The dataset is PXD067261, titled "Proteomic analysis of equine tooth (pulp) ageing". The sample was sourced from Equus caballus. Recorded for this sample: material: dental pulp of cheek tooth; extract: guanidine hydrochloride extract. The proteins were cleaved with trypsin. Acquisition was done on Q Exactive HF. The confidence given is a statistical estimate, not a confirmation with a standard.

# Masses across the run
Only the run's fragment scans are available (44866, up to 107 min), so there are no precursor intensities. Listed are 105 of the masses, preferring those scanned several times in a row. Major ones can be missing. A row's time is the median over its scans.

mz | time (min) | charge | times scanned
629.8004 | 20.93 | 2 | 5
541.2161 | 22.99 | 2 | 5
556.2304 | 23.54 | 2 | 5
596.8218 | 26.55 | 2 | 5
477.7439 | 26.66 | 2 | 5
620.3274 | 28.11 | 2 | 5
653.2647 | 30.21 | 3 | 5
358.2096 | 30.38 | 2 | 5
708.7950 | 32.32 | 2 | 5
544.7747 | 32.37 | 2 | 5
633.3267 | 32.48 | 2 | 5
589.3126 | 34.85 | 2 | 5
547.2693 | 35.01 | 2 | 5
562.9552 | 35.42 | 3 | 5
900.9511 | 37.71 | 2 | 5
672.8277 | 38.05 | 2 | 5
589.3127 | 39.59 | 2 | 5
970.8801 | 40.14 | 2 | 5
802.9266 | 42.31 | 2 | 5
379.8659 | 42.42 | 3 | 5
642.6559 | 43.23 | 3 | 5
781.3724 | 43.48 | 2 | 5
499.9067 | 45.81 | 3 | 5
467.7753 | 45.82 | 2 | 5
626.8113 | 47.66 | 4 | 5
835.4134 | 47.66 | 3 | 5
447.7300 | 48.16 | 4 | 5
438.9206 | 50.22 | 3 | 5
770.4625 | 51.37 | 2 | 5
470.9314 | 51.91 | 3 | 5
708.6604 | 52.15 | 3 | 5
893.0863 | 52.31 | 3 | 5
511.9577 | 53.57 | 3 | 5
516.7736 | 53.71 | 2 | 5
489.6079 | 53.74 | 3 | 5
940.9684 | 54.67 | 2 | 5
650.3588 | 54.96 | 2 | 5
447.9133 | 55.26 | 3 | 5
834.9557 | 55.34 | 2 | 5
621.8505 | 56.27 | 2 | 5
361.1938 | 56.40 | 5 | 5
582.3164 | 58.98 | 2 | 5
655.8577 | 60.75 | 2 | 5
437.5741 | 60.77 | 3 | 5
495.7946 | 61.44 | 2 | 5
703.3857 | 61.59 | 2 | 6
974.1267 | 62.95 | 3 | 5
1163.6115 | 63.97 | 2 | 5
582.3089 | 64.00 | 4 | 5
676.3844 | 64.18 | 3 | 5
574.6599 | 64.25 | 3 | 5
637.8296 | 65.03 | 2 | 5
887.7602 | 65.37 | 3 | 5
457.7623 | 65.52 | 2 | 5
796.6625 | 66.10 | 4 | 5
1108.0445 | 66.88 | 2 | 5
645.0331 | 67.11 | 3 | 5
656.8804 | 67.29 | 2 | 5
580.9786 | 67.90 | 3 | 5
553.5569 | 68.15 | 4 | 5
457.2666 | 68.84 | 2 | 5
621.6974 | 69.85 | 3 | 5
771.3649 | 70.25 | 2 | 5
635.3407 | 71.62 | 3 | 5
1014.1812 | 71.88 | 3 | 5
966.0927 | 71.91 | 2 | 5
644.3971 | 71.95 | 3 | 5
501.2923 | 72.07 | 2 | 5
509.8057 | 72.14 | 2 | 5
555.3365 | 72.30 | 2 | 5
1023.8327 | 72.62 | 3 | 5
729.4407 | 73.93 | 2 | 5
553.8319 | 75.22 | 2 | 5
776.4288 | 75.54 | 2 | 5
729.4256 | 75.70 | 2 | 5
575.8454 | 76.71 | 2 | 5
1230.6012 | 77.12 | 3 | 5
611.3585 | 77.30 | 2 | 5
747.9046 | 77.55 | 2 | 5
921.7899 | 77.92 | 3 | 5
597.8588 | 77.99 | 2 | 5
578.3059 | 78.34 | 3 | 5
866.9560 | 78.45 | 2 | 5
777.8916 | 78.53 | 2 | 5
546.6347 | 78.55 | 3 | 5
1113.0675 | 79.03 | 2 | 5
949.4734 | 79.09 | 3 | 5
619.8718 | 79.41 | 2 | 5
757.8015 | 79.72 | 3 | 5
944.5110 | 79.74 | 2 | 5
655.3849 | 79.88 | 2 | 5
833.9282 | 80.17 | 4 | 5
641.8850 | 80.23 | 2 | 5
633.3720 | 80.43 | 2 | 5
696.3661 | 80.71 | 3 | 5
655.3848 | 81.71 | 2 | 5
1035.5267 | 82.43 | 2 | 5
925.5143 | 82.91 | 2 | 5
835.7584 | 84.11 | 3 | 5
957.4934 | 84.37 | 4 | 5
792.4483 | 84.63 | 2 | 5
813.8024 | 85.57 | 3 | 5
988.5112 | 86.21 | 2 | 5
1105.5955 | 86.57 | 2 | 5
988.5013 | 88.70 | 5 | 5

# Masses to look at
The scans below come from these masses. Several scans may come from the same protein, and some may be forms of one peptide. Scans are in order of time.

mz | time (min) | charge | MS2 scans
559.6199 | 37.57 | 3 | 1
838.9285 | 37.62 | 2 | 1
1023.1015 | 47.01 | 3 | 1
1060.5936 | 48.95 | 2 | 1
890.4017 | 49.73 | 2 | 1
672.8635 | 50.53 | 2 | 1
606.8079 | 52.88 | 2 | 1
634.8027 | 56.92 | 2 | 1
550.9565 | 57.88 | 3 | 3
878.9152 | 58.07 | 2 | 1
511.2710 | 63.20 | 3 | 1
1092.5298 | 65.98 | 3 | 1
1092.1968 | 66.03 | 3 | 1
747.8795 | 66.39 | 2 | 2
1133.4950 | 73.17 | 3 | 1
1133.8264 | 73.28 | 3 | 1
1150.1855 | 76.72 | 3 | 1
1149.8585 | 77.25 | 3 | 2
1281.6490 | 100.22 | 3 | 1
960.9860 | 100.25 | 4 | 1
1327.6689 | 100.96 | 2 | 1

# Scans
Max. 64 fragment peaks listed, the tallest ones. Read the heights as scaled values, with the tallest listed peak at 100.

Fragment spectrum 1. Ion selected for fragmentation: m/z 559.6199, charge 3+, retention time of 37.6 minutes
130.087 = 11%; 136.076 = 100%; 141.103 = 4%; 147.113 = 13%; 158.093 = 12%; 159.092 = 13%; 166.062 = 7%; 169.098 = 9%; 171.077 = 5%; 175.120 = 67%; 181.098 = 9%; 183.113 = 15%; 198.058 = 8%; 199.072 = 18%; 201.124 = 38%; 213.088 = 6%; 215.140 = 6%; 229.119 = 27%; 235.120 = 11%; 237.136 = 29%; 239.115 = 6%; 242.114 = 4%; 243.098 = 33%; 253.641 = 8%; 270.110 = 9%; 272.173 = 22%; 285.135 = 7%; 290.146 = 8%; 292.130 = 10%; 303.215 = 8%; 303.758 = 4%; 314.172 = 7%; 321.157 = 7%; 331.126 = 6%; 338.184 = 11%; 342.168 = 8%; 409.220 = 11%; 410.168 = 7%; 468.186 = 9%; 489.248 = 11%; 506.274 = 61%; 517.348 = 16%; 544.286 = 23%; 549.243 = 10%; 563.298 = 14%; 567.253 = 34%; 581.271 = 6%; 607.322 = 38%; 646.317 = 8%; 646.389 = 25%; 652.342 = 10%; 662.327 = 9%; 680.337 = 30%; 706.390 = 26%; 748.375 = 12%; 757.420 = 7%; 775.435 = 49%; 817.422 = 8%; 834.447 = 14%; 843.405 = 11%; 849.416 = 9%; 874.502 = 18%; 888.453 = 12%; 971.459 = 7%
Ions assigned:
175.120  y1 +R
409.220  y3 +AY
506.274  y4 +P
253.641  y4 2+
607.322  y5 +T
706.390  y6 +V
834.447  y7 +Q
237.136  b2 +VH
338.184  b3 +T
567.253  b5 +ND
680.337  b6 +I
843.405  b7 +Y
971.459  b8 +Q
158.093  y1-NH3
321.157  y2-NH3
489.248  y4-NH3
817.422  y7-NH3
549.243  b5-H2O
662.327  b6-H2O
652.342  a6
141.103  internal PA-CO
169.098  internal PA
183.113  internal VT-H2O
201.124  internal VT
229.119  internal DI
239.115  internal HT
292.130  internal YQ
331.126  internal TND
468.186  internal HTND
136.076  Y immonium
ID: VHTNDIYQVTPAYR
Est. probability: 0.99

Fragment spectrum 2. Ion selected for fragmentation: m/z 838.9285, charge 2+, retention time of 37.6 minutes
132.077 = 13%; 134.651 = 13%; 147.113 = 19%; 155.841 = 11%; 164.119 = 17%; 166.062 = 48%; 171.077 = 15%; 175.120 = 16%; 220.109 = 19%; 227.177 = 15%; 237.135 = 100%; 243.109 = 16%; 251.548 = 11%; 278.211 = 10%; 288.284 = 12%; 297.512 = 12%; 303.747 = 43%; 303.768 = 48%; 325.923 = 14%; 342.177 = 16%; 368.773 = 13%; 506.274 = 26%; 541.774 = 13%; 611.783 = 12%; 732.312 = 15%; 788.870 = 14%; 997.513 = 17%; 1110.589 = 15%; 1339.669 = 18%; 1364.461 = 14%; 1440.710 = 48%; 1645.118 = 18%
Same neutral mass as scan 1, in a different charge state and at about the same time. Recurring here: scan 1's b2, y1 and y4.
Ions assigned:
175.120  y1 +R
506.274  y4 +PAY
997.513  y8
1110.589  y9 +I
1440.710  y12 +TND
237.135  b2 +VH
1339.669  b12
ID: VHTNDIYQVTPAYR
Est. probability: 0.90

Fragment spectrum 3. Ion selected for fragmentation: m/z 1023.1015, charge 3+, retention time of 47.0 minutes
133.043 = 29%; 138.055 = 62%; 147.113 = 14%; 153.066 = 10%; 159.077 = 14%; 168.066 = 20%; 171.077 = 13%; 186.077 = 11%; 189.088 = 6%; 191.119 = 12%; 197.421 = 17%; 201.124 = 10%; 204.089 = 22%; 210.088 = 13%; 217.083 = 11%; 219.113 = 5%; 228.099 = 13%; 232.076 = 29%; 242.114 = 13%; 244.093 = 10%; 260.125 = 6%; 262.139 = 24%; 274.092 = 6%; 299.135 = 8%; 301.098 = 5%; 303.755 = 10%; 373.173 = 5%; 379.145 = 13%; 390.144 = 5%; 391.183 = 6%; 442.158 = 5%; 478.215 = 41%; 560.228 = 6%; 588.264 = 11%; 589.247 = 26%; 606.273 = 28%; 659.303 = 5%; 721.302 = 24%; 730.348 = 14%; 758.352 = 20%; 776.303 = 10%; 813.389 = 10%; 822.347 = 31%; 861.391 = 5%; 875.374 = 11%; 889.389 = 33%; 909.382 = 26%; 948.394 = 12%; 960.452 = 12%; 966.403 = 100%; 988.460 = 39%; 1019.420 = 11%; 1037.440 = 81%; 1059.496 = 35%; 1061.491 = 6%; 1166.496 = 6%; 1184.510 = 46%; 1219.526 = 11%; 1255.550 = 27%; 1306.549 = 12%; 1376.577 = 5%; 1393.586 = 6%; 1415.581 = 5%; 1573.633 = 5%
Ions assigned:
147.113  y1 +K
262.139  y2 +D
391.183  y3 +E
478.215  y4 +S
606.273  y5 +Q
721.302  y6 +D
822.347  y7 +T
909.382  y8 +S
966.403  y9 +G
1037.440  y10 +A
1184.510  y11 +F
1255.550  y12 +A
1415.581  y13 +C[+57.0215]
1573.633  y15 +GT
201.124  b2 +LS
758.352  b7
889.389  b8 +M
988.460  b9 +V
1059.496  b10 +A
1219.526  b11 +C[+57.0215]
1306.549  b12 +S
1393.586  b13 +S
373.173  y3-H2O
588.264  y5-H2O
589.247  y5-NH3
948.394  y9-H2O
1019.420  y10-H2O
1166.496  y11-H2O
861.391  a8
159.077  internal TG
171.077  internal ST-H2O
189.088  internal ST
191.119  internal AF-CO
217.083  internal SE
219.113  internal AF
232.076  internal AC[+57.0215]
242.114  internal TGT-H2O
244.093  internal DQ
260.125  internal TGT
379.145  internal C[+57.0215]AF
390.144  internal GTC[+57.0215]A
133.043  C(cam) immonium
ID: LSESGFHMVAC[+57.0215]SSTGTC[+57.0215]AFAGSTDQSEDK
Est. probability: 0.99

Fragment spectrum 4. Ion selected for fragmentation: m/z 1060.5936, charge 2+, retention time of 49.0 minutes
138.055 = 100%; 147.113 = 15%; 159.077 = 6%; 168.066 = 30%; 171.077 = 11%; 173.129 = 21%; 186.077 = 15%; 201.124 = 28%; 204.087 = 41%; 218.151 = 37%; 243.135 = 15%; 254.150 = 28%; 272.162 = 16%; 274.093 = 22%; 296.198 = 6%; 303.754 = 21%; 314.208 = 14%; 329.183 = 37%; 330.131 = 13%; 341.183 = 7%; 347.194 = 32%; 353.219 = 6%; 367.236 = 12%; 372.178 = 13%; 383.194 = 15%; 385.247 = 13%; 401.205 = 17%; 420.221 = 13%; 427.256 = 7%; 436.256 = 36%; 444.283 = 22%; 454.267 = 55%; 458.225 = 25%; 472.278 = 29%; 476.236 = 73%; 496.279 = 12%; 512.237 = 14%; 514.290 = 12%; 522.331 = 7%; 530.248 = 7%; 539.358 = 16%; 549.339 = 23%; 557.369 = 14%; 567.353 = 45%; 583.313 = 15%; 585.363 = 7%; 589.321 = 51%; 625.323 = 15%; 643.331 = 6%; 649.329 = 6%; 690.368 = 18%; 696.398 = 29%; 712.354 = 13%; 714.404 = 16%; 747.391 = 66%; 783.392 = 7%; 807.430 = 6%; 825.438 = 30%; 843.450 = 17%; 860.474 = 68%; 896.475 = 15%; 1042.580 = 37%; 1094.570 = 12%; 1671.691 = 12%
Ions assigned: no ion series assigned
ID: not identified

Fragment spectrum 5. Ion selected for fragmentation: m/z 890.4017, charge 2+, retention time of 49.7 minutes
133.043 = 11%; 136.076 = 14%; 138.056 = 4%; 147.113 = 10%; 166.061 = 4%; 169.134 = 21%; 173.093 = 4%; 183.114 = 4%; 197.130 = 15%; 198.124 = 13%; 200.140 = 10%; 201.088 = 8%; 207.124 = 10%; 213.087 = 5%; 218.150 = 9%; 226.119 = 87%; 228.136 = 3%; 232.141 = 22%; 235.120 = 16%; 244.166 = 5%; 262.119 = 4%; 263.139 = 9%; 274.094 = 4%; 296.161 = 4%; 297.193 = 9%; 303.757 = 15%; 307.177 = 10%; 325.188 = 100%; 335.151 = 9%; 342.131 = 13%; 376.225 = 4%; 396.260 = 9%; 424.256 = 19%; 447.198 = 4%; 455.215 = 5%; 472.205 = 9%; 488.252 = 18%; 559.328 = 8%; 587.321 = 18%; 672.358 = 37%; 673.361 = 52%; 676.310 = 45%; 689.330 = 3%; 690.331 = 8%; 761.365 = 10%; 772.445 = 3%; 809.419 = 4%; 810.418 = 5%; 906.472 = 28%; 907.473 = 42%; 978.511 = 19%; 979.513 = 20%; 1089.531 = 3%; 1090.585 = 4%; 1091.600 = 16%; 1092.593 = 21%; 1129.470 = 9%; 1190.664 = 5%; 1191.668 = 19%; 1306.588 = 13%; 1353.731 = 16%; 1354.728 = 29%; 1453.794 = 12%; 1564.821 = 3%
Ions assigned:
232.141  y2 +GR
676.310  y6
1089.531  y10
1306.588  y12 +GC[+57.0215]
201.088  b2 +EA
296.161  b3-H2O
173.093  a2
133.043  C(cam) immonium
ID: EALC[+57.0215]GC[+57.0215]SINVPTMDGR
Est. probability: 0.90

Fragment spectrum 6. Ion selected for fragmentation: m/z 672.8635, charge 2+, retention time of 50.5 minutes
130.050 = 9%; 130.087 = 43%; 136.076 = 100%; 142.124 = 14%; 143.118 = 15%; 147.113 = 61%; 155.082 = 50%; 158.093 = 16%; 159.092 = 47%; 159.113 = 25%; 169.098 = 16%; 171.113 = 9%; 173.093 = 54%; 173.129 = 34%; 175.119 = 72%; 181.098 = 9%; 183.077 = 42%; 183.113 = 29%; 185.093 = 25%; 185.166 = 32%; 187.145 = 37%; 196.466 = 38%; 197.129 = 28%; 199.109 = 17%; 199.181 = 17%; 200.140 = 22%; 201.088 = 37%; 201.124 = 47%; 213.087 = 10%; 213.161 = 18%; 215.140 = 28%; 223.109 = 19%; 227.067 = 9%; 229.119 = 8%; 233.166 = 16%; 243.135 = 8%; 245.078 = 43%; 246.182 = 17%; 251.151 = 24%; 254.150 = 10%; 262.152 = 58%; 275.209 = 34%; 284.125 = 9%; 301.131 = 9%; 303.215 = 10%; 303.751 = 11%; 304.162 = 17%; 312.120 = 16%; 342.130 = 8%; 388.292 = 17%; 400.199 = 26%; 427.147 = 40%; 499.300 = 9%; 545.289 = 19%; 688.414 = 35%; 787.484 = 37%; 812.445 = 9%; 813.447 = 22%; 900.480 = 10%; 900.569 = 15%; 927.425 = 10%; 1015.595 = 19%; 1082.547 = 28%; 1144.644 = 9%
Ions assigned:
147.113  y1 +K
275.209  y2 +K
388.292  y3 +L
688.414  y5 +NW
787.484  y6 +V
900.569  y7 +I
1015.595  y8 +D
1144.644  y9 +E
201.088  b2 +EA
130.087  y1-NH3
499.300  y8-H2O 2+
183.077  b2-H2O
312.120  b3-H2O
427.147  b4-H2O
173.093  a2
400.199  internal VNW
159.092  W immonium
ID: EAEDIVNWLKK
Est. probability: 0.99

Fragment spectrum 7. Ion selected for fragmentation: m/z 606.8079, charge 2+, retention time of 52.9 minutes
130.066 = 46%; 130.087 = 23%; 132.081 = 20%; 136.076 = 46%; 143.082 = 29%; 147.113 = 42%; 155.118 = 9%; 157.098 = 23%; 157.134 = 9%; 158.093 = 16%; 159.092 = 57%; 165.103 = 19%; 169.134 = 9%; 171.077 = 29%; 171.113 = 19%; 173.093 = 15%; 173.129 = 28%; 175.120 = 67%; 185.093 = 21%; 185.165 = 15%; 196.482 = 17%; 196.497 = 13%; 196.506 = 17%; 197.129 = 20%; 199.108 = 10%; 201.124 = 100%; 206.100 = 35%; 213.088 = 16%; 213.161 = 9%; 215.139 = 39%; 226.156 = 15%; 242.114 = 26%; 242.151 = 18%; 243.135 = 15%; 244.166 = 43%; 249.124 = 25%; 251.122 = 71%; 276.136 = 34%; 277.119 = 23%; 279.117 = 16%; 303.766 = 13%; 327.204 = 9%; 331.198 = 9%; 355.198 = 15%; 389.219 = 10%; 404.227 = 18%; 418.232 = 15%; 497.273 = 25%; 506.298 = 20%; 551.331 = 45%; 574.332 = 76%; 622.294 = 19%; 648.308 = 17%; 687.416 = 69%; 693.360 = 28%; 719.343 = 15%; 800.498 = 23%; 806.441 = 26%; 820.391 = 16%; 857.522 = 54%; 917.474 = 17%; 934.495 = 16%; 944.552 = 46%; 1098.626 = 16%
Ions assigned:
147.113  y1 +K
244.166  y2 +P
331.198  y3 +S
418.232  y4 +S
693.360  y6 +FQ
806.441  y7 +L
934.495  y8 +Q
279.117  b2 +MF
130.087  y1-NH3
226.156  y2-H2O
917.474  y8-NH3
251.122  a2
ID: MFQLFQSSPK
Est. probability: 0.99

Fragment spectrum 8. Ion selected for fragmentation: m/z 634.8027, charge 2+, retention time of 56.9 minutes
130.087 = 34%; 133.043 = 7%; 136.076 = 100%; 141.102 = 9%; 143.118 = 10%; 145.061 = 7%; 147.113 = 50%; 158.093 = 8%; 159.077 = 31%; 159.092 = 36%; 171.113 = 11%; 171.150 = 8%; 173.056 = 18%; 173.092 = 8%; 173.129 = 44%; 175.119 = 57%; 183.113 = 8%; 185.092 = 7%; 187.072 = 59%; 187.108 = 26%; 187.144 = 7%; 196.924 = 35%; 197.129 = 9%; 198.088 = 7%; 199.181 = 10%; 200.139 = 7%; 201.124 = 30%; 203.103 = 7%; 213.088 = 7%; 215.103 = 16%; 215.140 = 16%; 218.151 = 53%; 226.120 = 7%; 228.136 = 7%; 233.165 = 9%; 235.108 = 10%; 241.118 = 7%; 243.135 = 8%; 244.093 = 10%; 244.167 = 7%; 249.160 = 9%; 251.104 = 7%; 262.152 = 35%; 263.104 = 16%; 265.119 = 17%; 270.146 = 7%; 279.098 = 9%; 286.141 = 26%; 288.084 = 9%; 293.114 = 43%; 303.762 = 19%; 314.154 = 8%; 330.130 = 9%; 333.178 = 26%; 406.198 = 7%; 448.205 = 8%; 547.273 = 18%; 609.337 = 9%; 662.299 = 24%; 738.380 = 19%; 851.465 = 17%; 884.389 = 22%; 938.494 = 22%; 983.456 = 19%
Ions assigned:
175.119  y1 +R
262.152  y2 +S
884.389  y7
983.456  y8 +V
187.072  b2 +DA
286.141  b3 +V
158.093  y1-NH3
159.077  a2
159.092  W immonium
ID: DAVVSSFWDSR
Est. probability: 0.98
Likely also present: MSLSLEVATYR/2 at m/z 635.33, with y5 609.337, y6 738.380, y7 851.465, y8 938.494

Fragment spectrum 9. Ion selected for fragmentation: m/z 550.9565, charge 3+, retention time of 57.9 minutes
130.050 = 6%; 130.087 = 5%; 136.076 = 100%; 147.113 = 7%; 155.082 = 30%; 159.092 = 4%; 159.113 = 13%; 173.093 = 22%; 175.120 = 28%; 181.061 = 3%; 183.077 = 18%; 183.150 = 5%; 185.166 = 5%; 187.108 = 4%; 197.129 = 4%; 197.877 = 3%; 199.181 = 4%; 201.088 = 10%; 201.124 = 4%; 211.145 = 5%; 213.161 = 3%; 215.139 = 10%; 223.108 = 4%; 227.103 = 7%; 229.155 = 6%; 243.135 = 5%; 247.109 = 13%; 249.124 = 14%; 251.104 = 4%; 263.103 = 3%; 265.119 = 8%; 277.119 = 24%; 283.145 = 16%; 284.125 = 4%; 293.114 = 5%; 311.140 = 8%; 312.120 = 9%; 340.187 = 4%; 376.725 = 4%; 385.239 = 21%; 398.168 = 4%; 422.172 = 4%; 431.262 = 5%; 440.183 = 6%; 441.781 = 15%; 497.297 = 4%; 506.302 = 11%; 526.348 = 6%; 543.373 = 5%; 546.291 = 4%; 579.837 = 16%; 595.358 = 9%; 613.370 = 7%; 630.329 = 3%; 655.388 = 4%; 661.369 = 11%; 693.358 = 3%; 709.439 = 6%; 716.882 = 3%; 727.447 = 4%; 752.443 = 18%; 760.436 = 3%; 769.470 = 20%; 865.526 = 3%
Ions assigned:
175.120  y1 +R
543.373  y4 +LVR
769.470  y6 +PE
385.239  y6 2+
441.781  y7 2+ +L
506.302  y8 2+ +E
579.837  y9 2+ +F
661.369  y10 2+ +Y
201.088  b2 +EA
526.348  y4-NH3
655.388  y5-NH3
752.443  y6-NH3
376.725  y6-NH3 2+
865.526  y7-NH3
497.297  y8-H2O 2+
716.882  y11-H2O 2+
183.077  b2-H2O
312.120  b3-H2O
173.093  a2
183.150  internal LP-CO
185.166  internal LV-CO
211.145  internal LP
213.161  internal LV
215.139  internal EL-CO
227.103  internal PE
243.135  internal EL
249.124  internal FE-CO
265.119  internal EY-CO
277.119  internal FE
283.145  internal YF-CO
293.114  internal EY
311.140  internal YF
340.187  internal ELP
422.172  internal EYF-H2O
440.183  internal EYF
595.358  internal PELVR
136.076  Y immonium
ID: EAEYFELPELVRR
Est. probability: 0.99

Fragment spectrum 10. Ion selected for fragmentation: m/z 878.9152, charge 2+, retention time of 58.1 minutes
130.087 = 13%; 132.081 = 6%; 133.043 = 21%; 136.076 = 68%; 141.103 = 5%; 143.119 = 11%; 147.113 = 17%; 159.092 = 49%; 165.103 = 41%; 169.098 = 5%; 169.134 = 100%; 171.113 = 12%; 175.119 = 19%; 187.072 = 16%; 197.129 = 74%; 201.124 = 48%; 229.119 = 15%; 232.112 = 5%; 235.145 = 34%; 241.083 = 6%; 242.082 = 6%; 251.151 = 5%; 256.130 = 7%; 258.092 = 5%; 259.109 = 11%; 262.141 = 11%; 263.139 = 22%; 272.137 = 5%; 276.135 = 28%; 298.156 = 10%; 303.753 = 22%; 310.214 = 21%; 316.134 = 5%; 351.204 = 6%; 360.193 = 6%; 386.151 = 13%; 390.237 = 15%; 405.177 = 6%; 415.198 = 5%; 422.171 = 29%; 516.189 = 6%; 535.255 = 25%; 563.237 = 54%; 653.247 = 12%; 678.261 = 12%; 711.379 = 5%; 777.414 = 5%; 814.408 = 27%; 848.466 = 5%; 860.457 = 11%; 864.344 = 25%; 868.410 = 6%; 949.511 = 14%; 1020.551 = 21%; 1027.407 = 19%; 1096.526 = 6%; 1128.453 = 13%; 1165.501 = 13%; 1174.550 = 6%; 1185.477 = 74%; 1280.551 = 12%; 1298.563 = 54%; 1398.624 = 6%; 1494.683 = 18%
Ions assigned:
175.119  y1 +R
563.237  y4 +NC[+57.0215]N
678.261  y5 +D
864.344  y6 +W
1027.407  y7 +Y
1128.453  y8 +T
1185.477  y9 +G
1298.563  y10 +L
1494.683  y12 +PV
263.139  b2 +VY
360.193  b3 +P
272.137  y2-NH3
1280.551  y10-H2O
235.145  a2
310.214  internal PVL
133.043  C(cam) immonium
136.076  Y immonium
159.092  W immonium
ID: VYPVLGTYWDNC[+57.0215]NR
Est. probability: 0.99

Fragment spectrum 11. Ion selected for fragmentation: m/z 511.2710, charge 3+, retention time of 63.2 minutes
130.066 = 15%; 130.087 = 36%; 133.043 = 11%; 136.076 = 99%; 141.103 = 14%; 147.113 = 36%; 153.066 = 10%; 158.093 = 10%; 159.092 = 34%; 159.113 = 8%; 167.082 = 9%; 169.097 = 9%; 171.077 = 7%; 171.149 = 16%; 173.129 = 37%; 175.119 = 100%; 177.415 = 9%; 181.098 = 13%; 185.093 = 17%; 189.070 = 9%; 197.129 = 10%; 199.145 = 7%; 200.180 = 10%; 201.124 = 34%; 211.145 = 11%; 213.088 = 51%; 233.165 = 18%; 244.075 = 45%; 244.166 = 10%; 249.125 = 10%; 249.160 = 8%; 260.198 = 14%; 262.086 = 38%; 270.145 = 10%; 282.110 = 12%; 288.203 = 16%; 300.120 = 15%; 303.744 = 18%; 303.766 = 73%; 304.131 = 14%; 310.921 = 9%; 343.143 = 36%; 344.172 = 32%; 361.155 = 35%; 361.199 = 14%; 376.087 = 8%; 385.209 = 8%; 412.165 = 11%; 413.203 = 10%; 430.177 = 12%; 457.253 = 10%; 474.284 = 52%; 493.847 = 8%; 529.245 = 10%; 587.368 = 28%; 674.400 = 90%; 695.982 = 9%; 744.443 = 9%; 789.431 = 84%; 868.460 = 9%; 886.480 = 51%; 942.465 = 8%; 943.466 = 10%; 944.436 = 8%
Ions assigned:
175.119  y1 +R
361.199  y2 +W
474.284  y3 +L
587.368  y4 +L
674.400  y5 +S
789.431  y6 +D
886.480  y7 +P
262.086  b2 +C[+57.0215]T
361.155  b3 +V
158.093  y1-NH3
344.172  y2-NH3
457.253  y3-NH3
244.075  b2-H2O
343.143  b3-H2O
529.245  b5-H2O
133.043  a1
171.149  internal VV-CO
173.129  internal TV-CO
185.093  internal PD-CO
197.129  internal VP
199.145  internal VV
201.124  internal TV
213.088  internal PD
282.110  internal PDS-H2O
300.120  internal PDS
413.203  internal PDSL
159.092  W immonium
ID: C[+57.0215]TVVSVPDSLLWR
Est. probability: 0.99

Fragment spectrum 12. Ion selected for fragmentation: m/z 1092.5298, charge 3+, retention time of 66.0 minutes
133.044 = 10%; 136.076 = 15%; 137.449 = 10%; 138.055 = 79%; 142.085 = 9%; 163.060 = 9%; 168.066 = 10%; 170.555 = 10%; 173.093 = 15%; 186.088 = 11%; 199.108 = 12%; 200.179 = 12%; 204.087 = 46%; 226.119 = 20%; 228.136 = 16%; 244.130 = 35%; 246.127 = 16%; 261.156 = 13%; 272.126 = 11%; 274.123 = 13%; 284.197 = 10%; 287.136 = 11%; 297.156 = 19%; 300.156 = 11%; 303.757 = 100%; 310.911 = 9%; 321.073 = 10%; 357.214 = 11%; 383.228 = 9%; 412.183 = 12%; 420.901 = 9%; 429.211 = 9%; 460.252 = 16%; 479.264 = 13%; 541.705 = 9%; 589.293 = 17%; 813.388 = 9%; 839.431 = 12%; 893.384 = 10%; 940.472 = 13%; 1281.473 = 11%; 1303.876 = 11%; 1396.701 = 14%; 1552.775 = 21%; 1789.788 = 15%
Ions assigned:
261.156  y2 +NK
460.252  y4 +AQ
589.293  y5 +E
839.431  y7 +HL
940.472  y8 +T
244.130  b3 +AAT
429.211  b5 +AN
226.119  b3-H2O
297.156  b4-H2O
412.183  b5-NH3
272.126  internal GDV
287.136  internal TAN
300.156  internal AID
133.044  C(cam) immonium
ID: AATANLC[+57.0215]IGDVITAIDGENTSNMTHLEAQNK at M+3
Est. probability: 0.50
Runners-up: AATANLC[+57.0215]IGDVITAIDGEN[+0.9840]TSNMTHLEAQNK at M+2 (0.05); something unlisted (0.45)
The 1 Da shift has two readings: isotope or deamidation.

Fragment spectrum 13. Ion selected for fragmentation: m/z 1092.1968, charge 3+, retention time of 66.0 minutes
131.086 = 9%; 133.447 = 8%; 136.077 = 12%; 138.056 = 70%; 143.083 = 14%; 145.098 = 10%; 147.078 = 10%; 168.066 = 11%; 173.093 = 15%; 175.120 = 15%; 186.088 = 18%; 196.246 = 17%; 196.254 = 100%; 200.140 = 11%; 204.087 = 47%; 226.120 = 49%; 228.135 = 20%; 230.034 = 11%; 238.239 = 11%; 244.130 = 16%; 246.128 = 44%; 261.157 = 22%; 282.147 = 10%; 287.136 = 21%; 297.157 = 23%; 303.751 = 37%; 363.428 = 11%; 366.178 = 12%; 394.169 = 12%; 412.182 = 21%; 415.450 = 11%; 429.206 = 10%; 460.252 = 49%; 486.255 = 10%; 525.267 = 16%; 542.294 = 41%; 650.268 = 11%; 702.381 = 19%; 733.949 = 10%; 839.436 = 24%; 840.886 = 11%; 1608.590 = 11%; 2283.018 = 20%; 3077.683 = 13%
Ions assigned:
261.157  y2 +NK
460.252  y4 +AQ
702.381  y6 +LE
839.436  y7 +H
143.083  b2 +AA
244.130  b3 +T
429.206  b5 +AN
542.294  b6 +L
226.120  b3-H2O
297.157  b4-H2O
412.182  b5-NH3
525.267  b6-NH3
287.136  internal TAN
ID: AATANLC[+57.0215]IGDVITAIDGENTSNMTHLEAQNK at M+2
Est. probability: 0.85
Runners-up: something unlisted (0.15)

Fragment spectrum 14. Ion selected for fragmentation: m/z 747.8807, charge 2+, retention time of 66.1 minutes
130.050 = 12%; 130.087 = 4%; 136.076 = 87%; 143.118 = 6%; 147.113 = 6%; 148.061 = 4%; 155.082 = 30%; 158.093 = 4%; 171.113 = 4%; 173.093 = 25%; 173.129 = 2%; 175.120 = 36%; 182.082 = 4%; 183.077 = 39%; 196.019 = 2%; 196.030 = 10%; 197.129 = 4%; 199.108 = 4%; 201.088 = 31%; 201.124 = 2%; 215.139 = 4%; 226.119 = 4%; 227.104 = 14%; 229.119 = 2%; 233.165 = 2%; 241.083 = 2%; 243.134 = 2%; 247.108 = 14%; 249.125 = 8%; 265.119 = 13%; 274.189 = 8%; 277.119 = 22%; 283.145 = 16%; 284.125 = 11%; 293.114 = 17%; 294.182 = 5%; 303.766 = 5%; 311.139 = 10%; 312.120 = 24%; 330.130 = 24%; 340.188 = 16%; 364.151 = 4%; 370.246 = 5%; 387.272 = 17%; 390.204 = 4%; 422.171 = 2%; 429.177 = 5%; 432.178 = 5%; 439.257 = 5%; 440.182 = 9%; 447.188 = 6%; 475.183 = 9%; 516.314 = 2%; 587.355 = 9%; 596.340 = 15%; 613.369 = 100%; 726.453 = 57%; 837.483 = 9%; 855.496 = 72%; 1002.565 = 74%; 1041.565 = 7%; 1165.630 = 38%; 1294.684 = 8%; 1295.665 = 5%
Against scan 9, the neutral mass is about 156.10 Da lighter. Shared peaks include scan 9's b2 and y1. Shifted by that mass: that scan's y4 to 387.272 (y3 here), y6 to 613.369 (y5 here).
Ions assigned:
175.120  y1 +R
274.189  y2 +V
387.272  y3 +L
516.314  y4 +E
613.369  y5 +P
726.453  y6 +L
855.496  y7 +E
1002.565  y8 +F
1165.630  y9 +Y
201.088  b2 +EA
330.130  b3 +E
158.093  y1-NH3
370.246  y3-NH3
596.340  y5-NH3
837.483  y7-H2O
183.077  b2-H2O
312.120  b3-H2O
475.183  b4-H2O
173.093  a2
199.108  internal PE-CO
215.139  internal EL-CO
227.104  internal PE
243.134  internal EL
249.125  internal FE-CO
265.119  internal EY-CO
277.119  internal FE
283.145  internal YF-CO
293.114  internal EY
311.139  internal YF
340.188  internal ELP
364.151  internal AEY
390.204  internal FEL
422.171  internal EYF-H2O
439.257  internal PELV
440.182  internal EYF
136.076  Y immonium
ID: EAEYFELPELVR
Est. probability: 0.99

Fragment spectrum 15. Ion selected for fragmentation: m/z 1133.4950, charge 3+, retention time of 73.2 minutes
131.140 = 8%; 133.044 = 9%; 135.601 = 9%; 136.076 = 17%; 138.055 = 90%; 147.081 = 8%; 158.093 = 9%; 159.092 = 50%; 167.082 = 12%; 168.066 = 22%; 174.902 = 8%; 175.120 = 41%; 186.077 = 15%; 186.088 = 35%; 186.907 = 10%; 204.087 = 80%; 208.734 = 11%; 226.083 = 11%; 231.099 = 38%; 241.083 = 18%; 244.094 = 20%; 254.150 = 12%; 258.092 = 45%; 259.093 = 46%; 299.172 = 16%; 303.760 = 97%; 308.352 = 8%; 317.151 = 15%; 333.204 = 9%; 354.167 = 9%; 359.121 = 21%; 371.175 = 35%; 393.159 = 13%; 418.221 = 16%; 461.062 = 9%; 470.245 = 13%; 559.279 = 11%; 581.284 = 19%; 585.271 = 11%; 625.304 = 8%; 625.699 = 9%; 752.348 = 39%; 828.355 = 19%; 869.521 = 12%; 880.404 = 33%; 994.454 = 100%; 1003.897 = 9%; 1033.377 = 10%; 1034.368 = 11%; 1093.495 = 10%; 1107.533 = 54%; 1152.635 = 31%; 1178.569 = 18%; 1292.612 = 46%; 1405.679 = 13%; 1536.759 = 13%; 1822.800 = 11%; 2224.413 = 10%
Ions assigned:
175.120  y1 +R
418.221  y3 +GW
581.284  y4 +Y
752.348  y6 +GN
880.404  y7 +Q
994.454  y8 +N
1107.533  y9 +I
1178.569  y10 +A
1292.612  y11 +N
1405.679  y12 +I
1536.759  y13 +M
186.088  b2 +GQ
1033.377  b8
158.093  a2
299.172  internal INA
359.121  internal DQD
371.175  internal PC[+57.0215]L
470.245  internal PC[+57.0215]LV
585.271  internal PC[+57.0215]LVD
133.044  C(cam) immonium
136.076  Y immonium
159.092  W immonium
ID: GQWEC[+57.0215]DQEPC[+57.0215]LVDQDMINAINQGNYGWR at M+2
Est. probability: 0.90

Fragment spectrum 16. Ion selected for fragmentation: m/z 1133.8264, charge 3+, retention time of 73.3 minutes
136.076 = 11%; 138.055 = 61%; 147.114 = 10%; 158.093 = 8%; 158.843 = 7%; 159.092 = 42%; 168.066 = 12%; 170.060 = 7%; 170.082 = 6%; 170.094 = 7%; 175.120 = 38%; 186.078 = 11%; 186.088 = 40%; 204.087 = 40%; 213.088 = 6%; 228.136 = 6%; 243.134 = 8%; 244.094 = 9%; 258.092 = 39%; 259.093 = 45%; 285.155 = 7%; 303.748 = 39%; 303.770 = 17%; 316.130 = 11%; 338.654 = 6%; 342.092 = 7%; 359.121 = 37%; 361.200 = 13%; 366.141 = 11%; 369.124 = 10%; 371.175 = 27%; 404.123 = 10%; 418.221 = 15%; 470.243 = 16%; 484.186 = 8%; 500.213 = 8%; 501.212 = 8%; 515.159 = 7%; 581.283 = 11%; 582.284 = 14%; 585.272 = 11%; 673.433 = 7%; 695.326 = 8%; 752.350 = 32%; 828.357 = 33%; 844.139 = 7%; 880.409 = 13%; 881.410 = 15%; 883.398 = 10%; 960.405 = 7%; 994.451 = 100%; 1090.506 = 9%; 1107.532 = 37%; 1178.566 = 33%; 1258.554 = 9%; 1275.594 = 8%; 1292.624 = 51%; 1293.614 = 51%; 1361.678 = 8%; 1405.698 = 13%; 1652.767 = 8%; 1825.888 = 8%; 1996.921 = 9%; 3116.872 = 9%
Ions assigned:
175.120  y1 +R
361.200  y2 +W
418.221  y3 +G
581.283  y4 +Y
695.326  y5 +N
752.350  y6 +G
880.409  y7 +Q
994.451  y8 +N
1107.532  y9 +I
1178.566  y10 +A
1292.624  y11 +N
1405.698  y12 +I
186.088  b2 +GQ
501.212  b4 +WE
1090.506  y9-NH3
1275.594  y11-NH3
881.410  y15-H2O 2+
484.186  b4-NH3
158.093  a2
228.136  internal IN
244.094  internal DQ
258.092  internal PC[+57.0215]
316.130  internal WE
359.121  internal DQD
371.175  internal PC[+57.0215]L
404.123  internal C[+57.0215]DQ
470.243  internal PC[+57.0215]LV
585.272  internal PC[+57.0215]LVD
136.076  Y immonium
159.092  W immonium
582.284  y4 M+1
ID: GQWEC[+57.0215]DQEPC[+57.0215]LVDQDMINAINQGNYGWR at M+3
Est. probability: 0.95

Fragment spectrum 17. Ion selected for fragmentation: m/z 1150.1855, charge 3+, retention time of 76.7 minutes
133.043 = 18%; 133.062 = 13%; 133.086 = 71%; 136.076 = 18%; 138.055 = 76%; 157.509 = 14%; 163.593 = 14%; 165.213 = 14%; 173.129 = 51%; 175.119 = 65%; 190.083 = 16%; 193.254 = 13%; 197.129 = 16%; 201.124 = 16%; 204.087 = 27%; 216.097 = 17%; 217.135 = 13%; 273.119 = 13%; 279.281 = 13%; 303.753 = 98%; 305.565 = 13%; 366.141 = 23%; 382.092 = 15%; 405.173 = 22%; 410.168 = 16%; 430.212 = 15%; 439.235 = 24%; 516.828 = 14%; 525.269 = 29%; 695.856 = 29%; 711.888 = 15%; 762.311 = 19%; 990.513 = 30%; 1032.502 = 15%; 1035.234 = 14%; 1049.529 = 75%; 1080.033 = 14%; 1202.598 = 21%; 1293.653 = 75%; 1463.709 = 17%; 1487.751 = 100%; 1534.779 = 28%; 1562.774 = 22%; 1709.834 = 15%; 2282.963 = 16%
Ions assigned:
175.119  y1 +R
1049.529  y9
525.269  y9 2+
1293.653  y11 +PF
695.856  y12 2+ +P
1487.751  y13 +P
201.124  b2 +TV
173.129  a2
430.212  internal C[+57.0215]LGV
439.235  internal PPPF
133.043  C(cam) immonium
ID: TVSDC[+57.0215]C[+57.0215]PDFWDFC[+57.0215]LGVPPPFPPVQGC[+57.0215]VHR at M+2
Est. probability: 0.90

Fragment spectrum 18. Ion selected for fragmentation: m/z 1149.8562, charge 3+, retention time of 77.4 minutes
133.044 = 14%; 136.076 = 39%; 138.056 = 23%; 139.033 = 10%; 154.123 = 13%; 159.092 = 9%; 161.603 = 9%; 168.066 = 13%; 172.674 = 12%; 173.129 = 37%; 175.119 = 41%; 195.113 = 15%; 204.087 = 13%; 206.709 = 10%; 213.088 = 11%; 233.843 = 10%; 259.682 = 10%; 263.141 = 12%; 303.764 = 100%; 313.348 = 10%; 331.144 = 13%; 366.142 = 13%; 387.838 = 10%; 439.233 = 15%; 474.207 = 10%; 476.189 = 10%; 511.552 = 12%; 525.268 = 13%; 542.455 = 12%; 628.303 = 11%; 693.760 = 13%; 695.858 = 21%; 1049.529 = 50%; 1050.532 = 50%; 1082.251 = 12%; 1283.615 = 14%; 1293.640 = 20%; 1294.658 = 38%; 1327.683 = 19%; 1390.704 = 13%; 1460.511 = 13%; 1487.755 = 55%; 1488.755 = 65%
Ions assigned:
175.119  y1 +R
628.303  y5
1049.529  y9
525.268  y9 2+
1293.640  y11 +PF
1390.704  y12 +P
695.858  y12 2+
1487.755  y13 +P
173.129  a2
331.144  internal C[+57.0215]LG
439.233  internal PPPF
133.044  C(cam) immonium
159.092  W immonium
1050.532  y9 M+1
1488.755  y13 M+1
ID: TVSDC[+57.0215]C[+57.0215]PDFWDFC[+57.0215]LGVPPPFPPVQGC[+57.0215]VHR at M+1
Est. probability: 0.60
Runners-up: something unlisted (0.40)

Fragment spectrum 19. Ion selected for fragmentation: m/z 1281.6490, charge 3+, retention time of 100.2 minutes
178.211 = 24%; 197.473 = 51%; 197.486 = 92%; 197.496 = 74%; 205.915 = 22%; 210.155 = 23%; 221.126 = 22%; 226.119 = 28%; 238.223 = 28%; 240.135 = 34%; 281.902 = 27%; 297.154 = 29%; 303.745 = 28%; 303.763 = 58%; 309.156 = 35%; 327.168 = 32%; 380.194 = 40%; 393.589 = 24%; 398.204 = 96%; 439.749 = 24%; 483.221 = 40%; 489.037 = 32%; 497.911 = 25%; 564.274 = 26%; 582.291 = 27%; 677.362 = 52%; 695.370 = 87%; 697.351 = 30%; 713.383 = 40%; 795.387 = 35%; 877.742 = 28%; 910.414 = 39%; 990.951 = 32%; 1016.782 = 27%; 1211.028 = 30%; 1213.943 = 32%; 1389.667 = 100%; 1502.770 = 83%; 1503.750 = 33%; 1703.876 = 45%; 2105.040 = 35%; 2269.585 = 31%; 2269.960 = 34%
Ions assigned:
795.387  y7
910.414  y8 +D
1389.667  y12
2105.040  y19
327.168  b4
398.204  b5 +A
713.383  b8 +TTL
309.156  b4-H2O
380.194  b5-H2O
582.291  b7-H2O
695.370  b8-H2O
226.119  internal GPA
240.135  internal PAA
297.154  internal GPAA
483.221  internal PDGAAA
ID: TGPAATTLPDGAAAEALVESSEVTVIGFFKDVESDFAK at M+2
Est. probability: 0.60
Runners-up: something unlisted (0.40)

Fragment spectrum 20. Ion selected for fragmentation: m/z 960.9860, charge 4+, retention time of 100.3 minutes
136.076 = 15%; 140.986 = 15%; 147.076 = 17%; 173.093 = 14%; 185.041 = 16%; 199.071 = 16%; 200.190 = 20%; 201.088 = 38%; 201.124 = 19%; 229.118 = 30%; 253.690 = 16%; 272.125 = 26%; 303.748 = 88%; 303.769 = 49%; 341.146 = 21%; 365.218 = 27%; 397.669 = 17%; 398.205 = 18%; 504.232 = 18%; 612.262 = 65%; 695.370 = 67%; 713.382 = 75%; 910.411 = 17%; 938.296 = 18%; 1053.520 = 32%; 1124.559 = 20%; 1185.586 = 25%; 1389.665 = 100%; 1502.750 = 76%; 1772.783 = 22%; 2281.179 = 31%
Ions assigned:
365.218  y3 +FAK
910.411  y8
1185.586  y10 +FK
1389.665  y12 +GF
1502.750  y13 +I
398.205  b5
713.382  b8 +TTL
1053.520  b12
1124.559  b13 +A
201.124  y2-NH3
695.370  b8-H2O
173.093  internal AT
201.088  internal AE
229.118  internal VE
272.125  internal AAE
341.146  internal PDGA
ID: TGPAATTLPDGAAAEALVESSEVTVIGFFKDVESDFAK
Est. probability: 0.60
Runners-up: something unlisted (0.40)

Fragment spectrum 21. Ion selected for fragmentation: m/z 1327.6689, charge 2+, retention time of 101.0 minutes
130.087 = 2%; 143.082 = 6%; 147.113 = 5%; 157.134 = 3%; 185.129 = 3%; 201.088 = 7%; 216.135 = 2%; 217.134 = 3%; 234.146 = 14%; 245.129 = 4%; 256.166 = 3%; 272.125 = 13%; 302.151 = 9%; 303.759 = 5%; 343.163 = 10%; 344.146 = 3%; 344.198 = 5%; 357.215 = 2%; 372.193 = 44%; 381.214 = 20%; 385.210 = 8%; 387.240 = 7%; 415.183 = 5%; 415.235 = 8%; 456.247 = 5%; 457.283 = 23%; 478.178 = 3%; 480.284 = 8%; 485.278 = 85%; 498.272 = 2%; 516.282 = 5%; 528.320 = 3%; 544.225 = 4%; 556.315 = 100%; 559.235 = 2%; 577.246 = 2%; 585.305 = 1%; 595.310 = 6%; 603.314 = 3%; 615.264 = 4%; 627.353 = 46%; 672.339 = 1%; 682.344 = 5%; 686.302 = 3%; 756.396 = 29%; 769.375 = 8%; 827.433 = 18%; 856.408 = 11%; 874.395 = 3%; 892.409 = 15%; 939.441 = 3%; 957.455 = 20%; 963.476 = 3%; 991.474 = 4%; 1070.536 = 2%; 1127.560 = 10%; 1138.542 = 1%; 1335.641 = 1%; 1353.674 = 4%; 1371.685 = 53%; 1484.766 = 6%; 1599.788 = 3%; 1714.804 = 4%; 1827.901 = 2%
Ions assigned:
147.113  y1 +K
234.146  y2 +S
381.214  y3 +F
480.284  y4 +V
595.310  y5 +D
682.344  y6 +S
769.375  y7 +S
856.408  y8 +S
957.455  y9 +T
1070.536  y10 +I
1127.560  y11 +G
1371.685  y13 +PF
1484.766  y14 +I
1599.788  y15 +D
1827.901  y17 +ID
372.193  b3 +[-17.0265]-QFL
485.278  b4 +L
556.315  b5 +A
627.353  b6 +A
756.396  b7 +E
827.433  b8 +A
130.087  y1-NH3
216.135  y2-H2O
939.441  y9-H2O
1353.674  y13-H2O
344.198  a3
457.283  a4
528.320  a5
143.082  internal AA
157.134  internal LA-CO
185.129  internal LA
201.088  internal AE
217.134  internal PF-CO
245.129  internal PF
256.166  internal LAA
272.125  internal AAE
302.151  internal PFG
343.163  internal AAEA
344.146  internal IDD
385.210  internal LAAE
415.183  internal AIDD
415.235  internal IPFG
516.282  internal PFGIT
603.314  internal PFGITS
ID: [-17.0265]-QFLLAAEAIDDIPFGITSSSDVFSK
Est. probability: 0.99

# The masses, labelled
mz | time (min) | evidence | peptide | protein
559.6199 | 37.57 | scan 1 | VHTNDIYQVTPAYR | TINAGL1
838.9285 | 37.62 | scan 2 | VHTNDIYQVTPAYR | TINAGL1
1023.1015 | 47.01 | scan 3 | LSESGFHMVAC[+57.0215]SSTGTC[+57.0215]AFAGSTDQSEDK | KCTD12
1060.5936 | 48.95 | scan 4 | unknown | -
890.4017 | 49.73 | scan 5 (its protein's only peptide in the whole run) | EALC[+57.0215]GC[+57.0215]SINVPTMDGR | DNAJB4 (rests on one peptide)
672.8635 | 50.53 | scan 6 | EAEDIVNWLKK | P4HB
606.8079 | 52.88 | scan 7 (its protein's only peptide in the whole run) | MFQLFQSSPK | Transferrin (F6PKE1) (rests on one peptide)
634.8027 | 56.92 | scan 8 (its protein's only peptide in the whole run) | DAVVSSFWDSR | SIGLEC1 (rests on one peptide)
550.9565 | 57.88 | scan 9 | EAEYFELPELVRR | KCTD12
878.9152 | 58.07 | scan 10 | VYPVLGTYWDNC[+57.0215]NR | TINAGL1
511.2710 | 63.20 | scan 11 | C[+57.0215]TVVSVPDSLLWR | KCTD12
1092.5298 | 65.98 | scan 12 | AATANLC[+57.0215]IGDVITAIDGENTSNMTHLEAQNK at M+3 (only a guess) | PDLIM1, if the peptide is right
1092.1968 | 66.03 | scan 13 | AATANLC[+57.0215]IGDVITAIDGENTSNMTHLEAQNK at M+2 | PDLIM1
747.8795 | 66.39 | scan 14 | EAEYFELPELVR | KCTD12
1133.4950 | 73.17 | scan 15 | GQWEC[+57.0215]DQEPC[+57.0215]LVDQDMINAINQGNYGWR at M+2 | TINAGL1
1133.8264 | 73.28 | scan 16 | GQWEC[+57.0215]DQEPC[+57.0215]LVDQDMINAINQGNYGWR at M+3 | TINAGL1
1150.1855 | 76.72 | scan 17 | TVSDC[+57.0215]C[+57.0215]PDFWDFC[+57.0215]LGVPPPFPPVQGC[+57.0215]VHR at M+2 | TINAGL1
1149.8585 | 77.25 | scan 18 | TVSDC[+57.0215]C[+57.0215]PDFWDFC[+57.0215]LGVPPPFPPVQGC[+57.0215]VHR at M+1 (uncertain) | TINAGL1, if the peptide is right
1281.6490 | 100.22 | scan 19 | TGPAATTLPDGAAAEALVESSEVTVIGFFKDVESDFAK at M+2 (uncertain) | P4HB, if the peptide is right
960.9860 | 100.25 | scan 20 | TGPAATTLPDGAAAEALVESSEVTVIGFFKDVESDFAK (uncertain) | P4HB, if the peptide is right
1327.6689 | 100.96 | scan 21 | [-17.0265]-QFLLAAEAIDDIPFGITSSSDVFSK | P4HB

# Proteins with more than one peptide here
- Scans 1, 2, 10, 15, 16 and 17: 4 peptides of Tubulointerstitial nephritis antigen like 1 (TINAGL1, A0A9L0S2I3). These scans cover residues 258-286, 289-302, 309-336 and 510-523 of its 645 residues. Scan 18 may belong here too.
- Scans 3, 9, 11 and 14: 4 peptides of Potassium channel tetramerization domain containing 12 (KCTD12, A0A5F5PZS2). These scans cover residues 50-62, 116-128 and 285-313 of its 326 residues.
- Scans 6 and 21: 2 peptides of Protein disulfide-isomerase (P4HB, F7B821). These scans cover residues 123-133 and 173-197 of its 510 residues. Scans 19 and 20 may belong here too.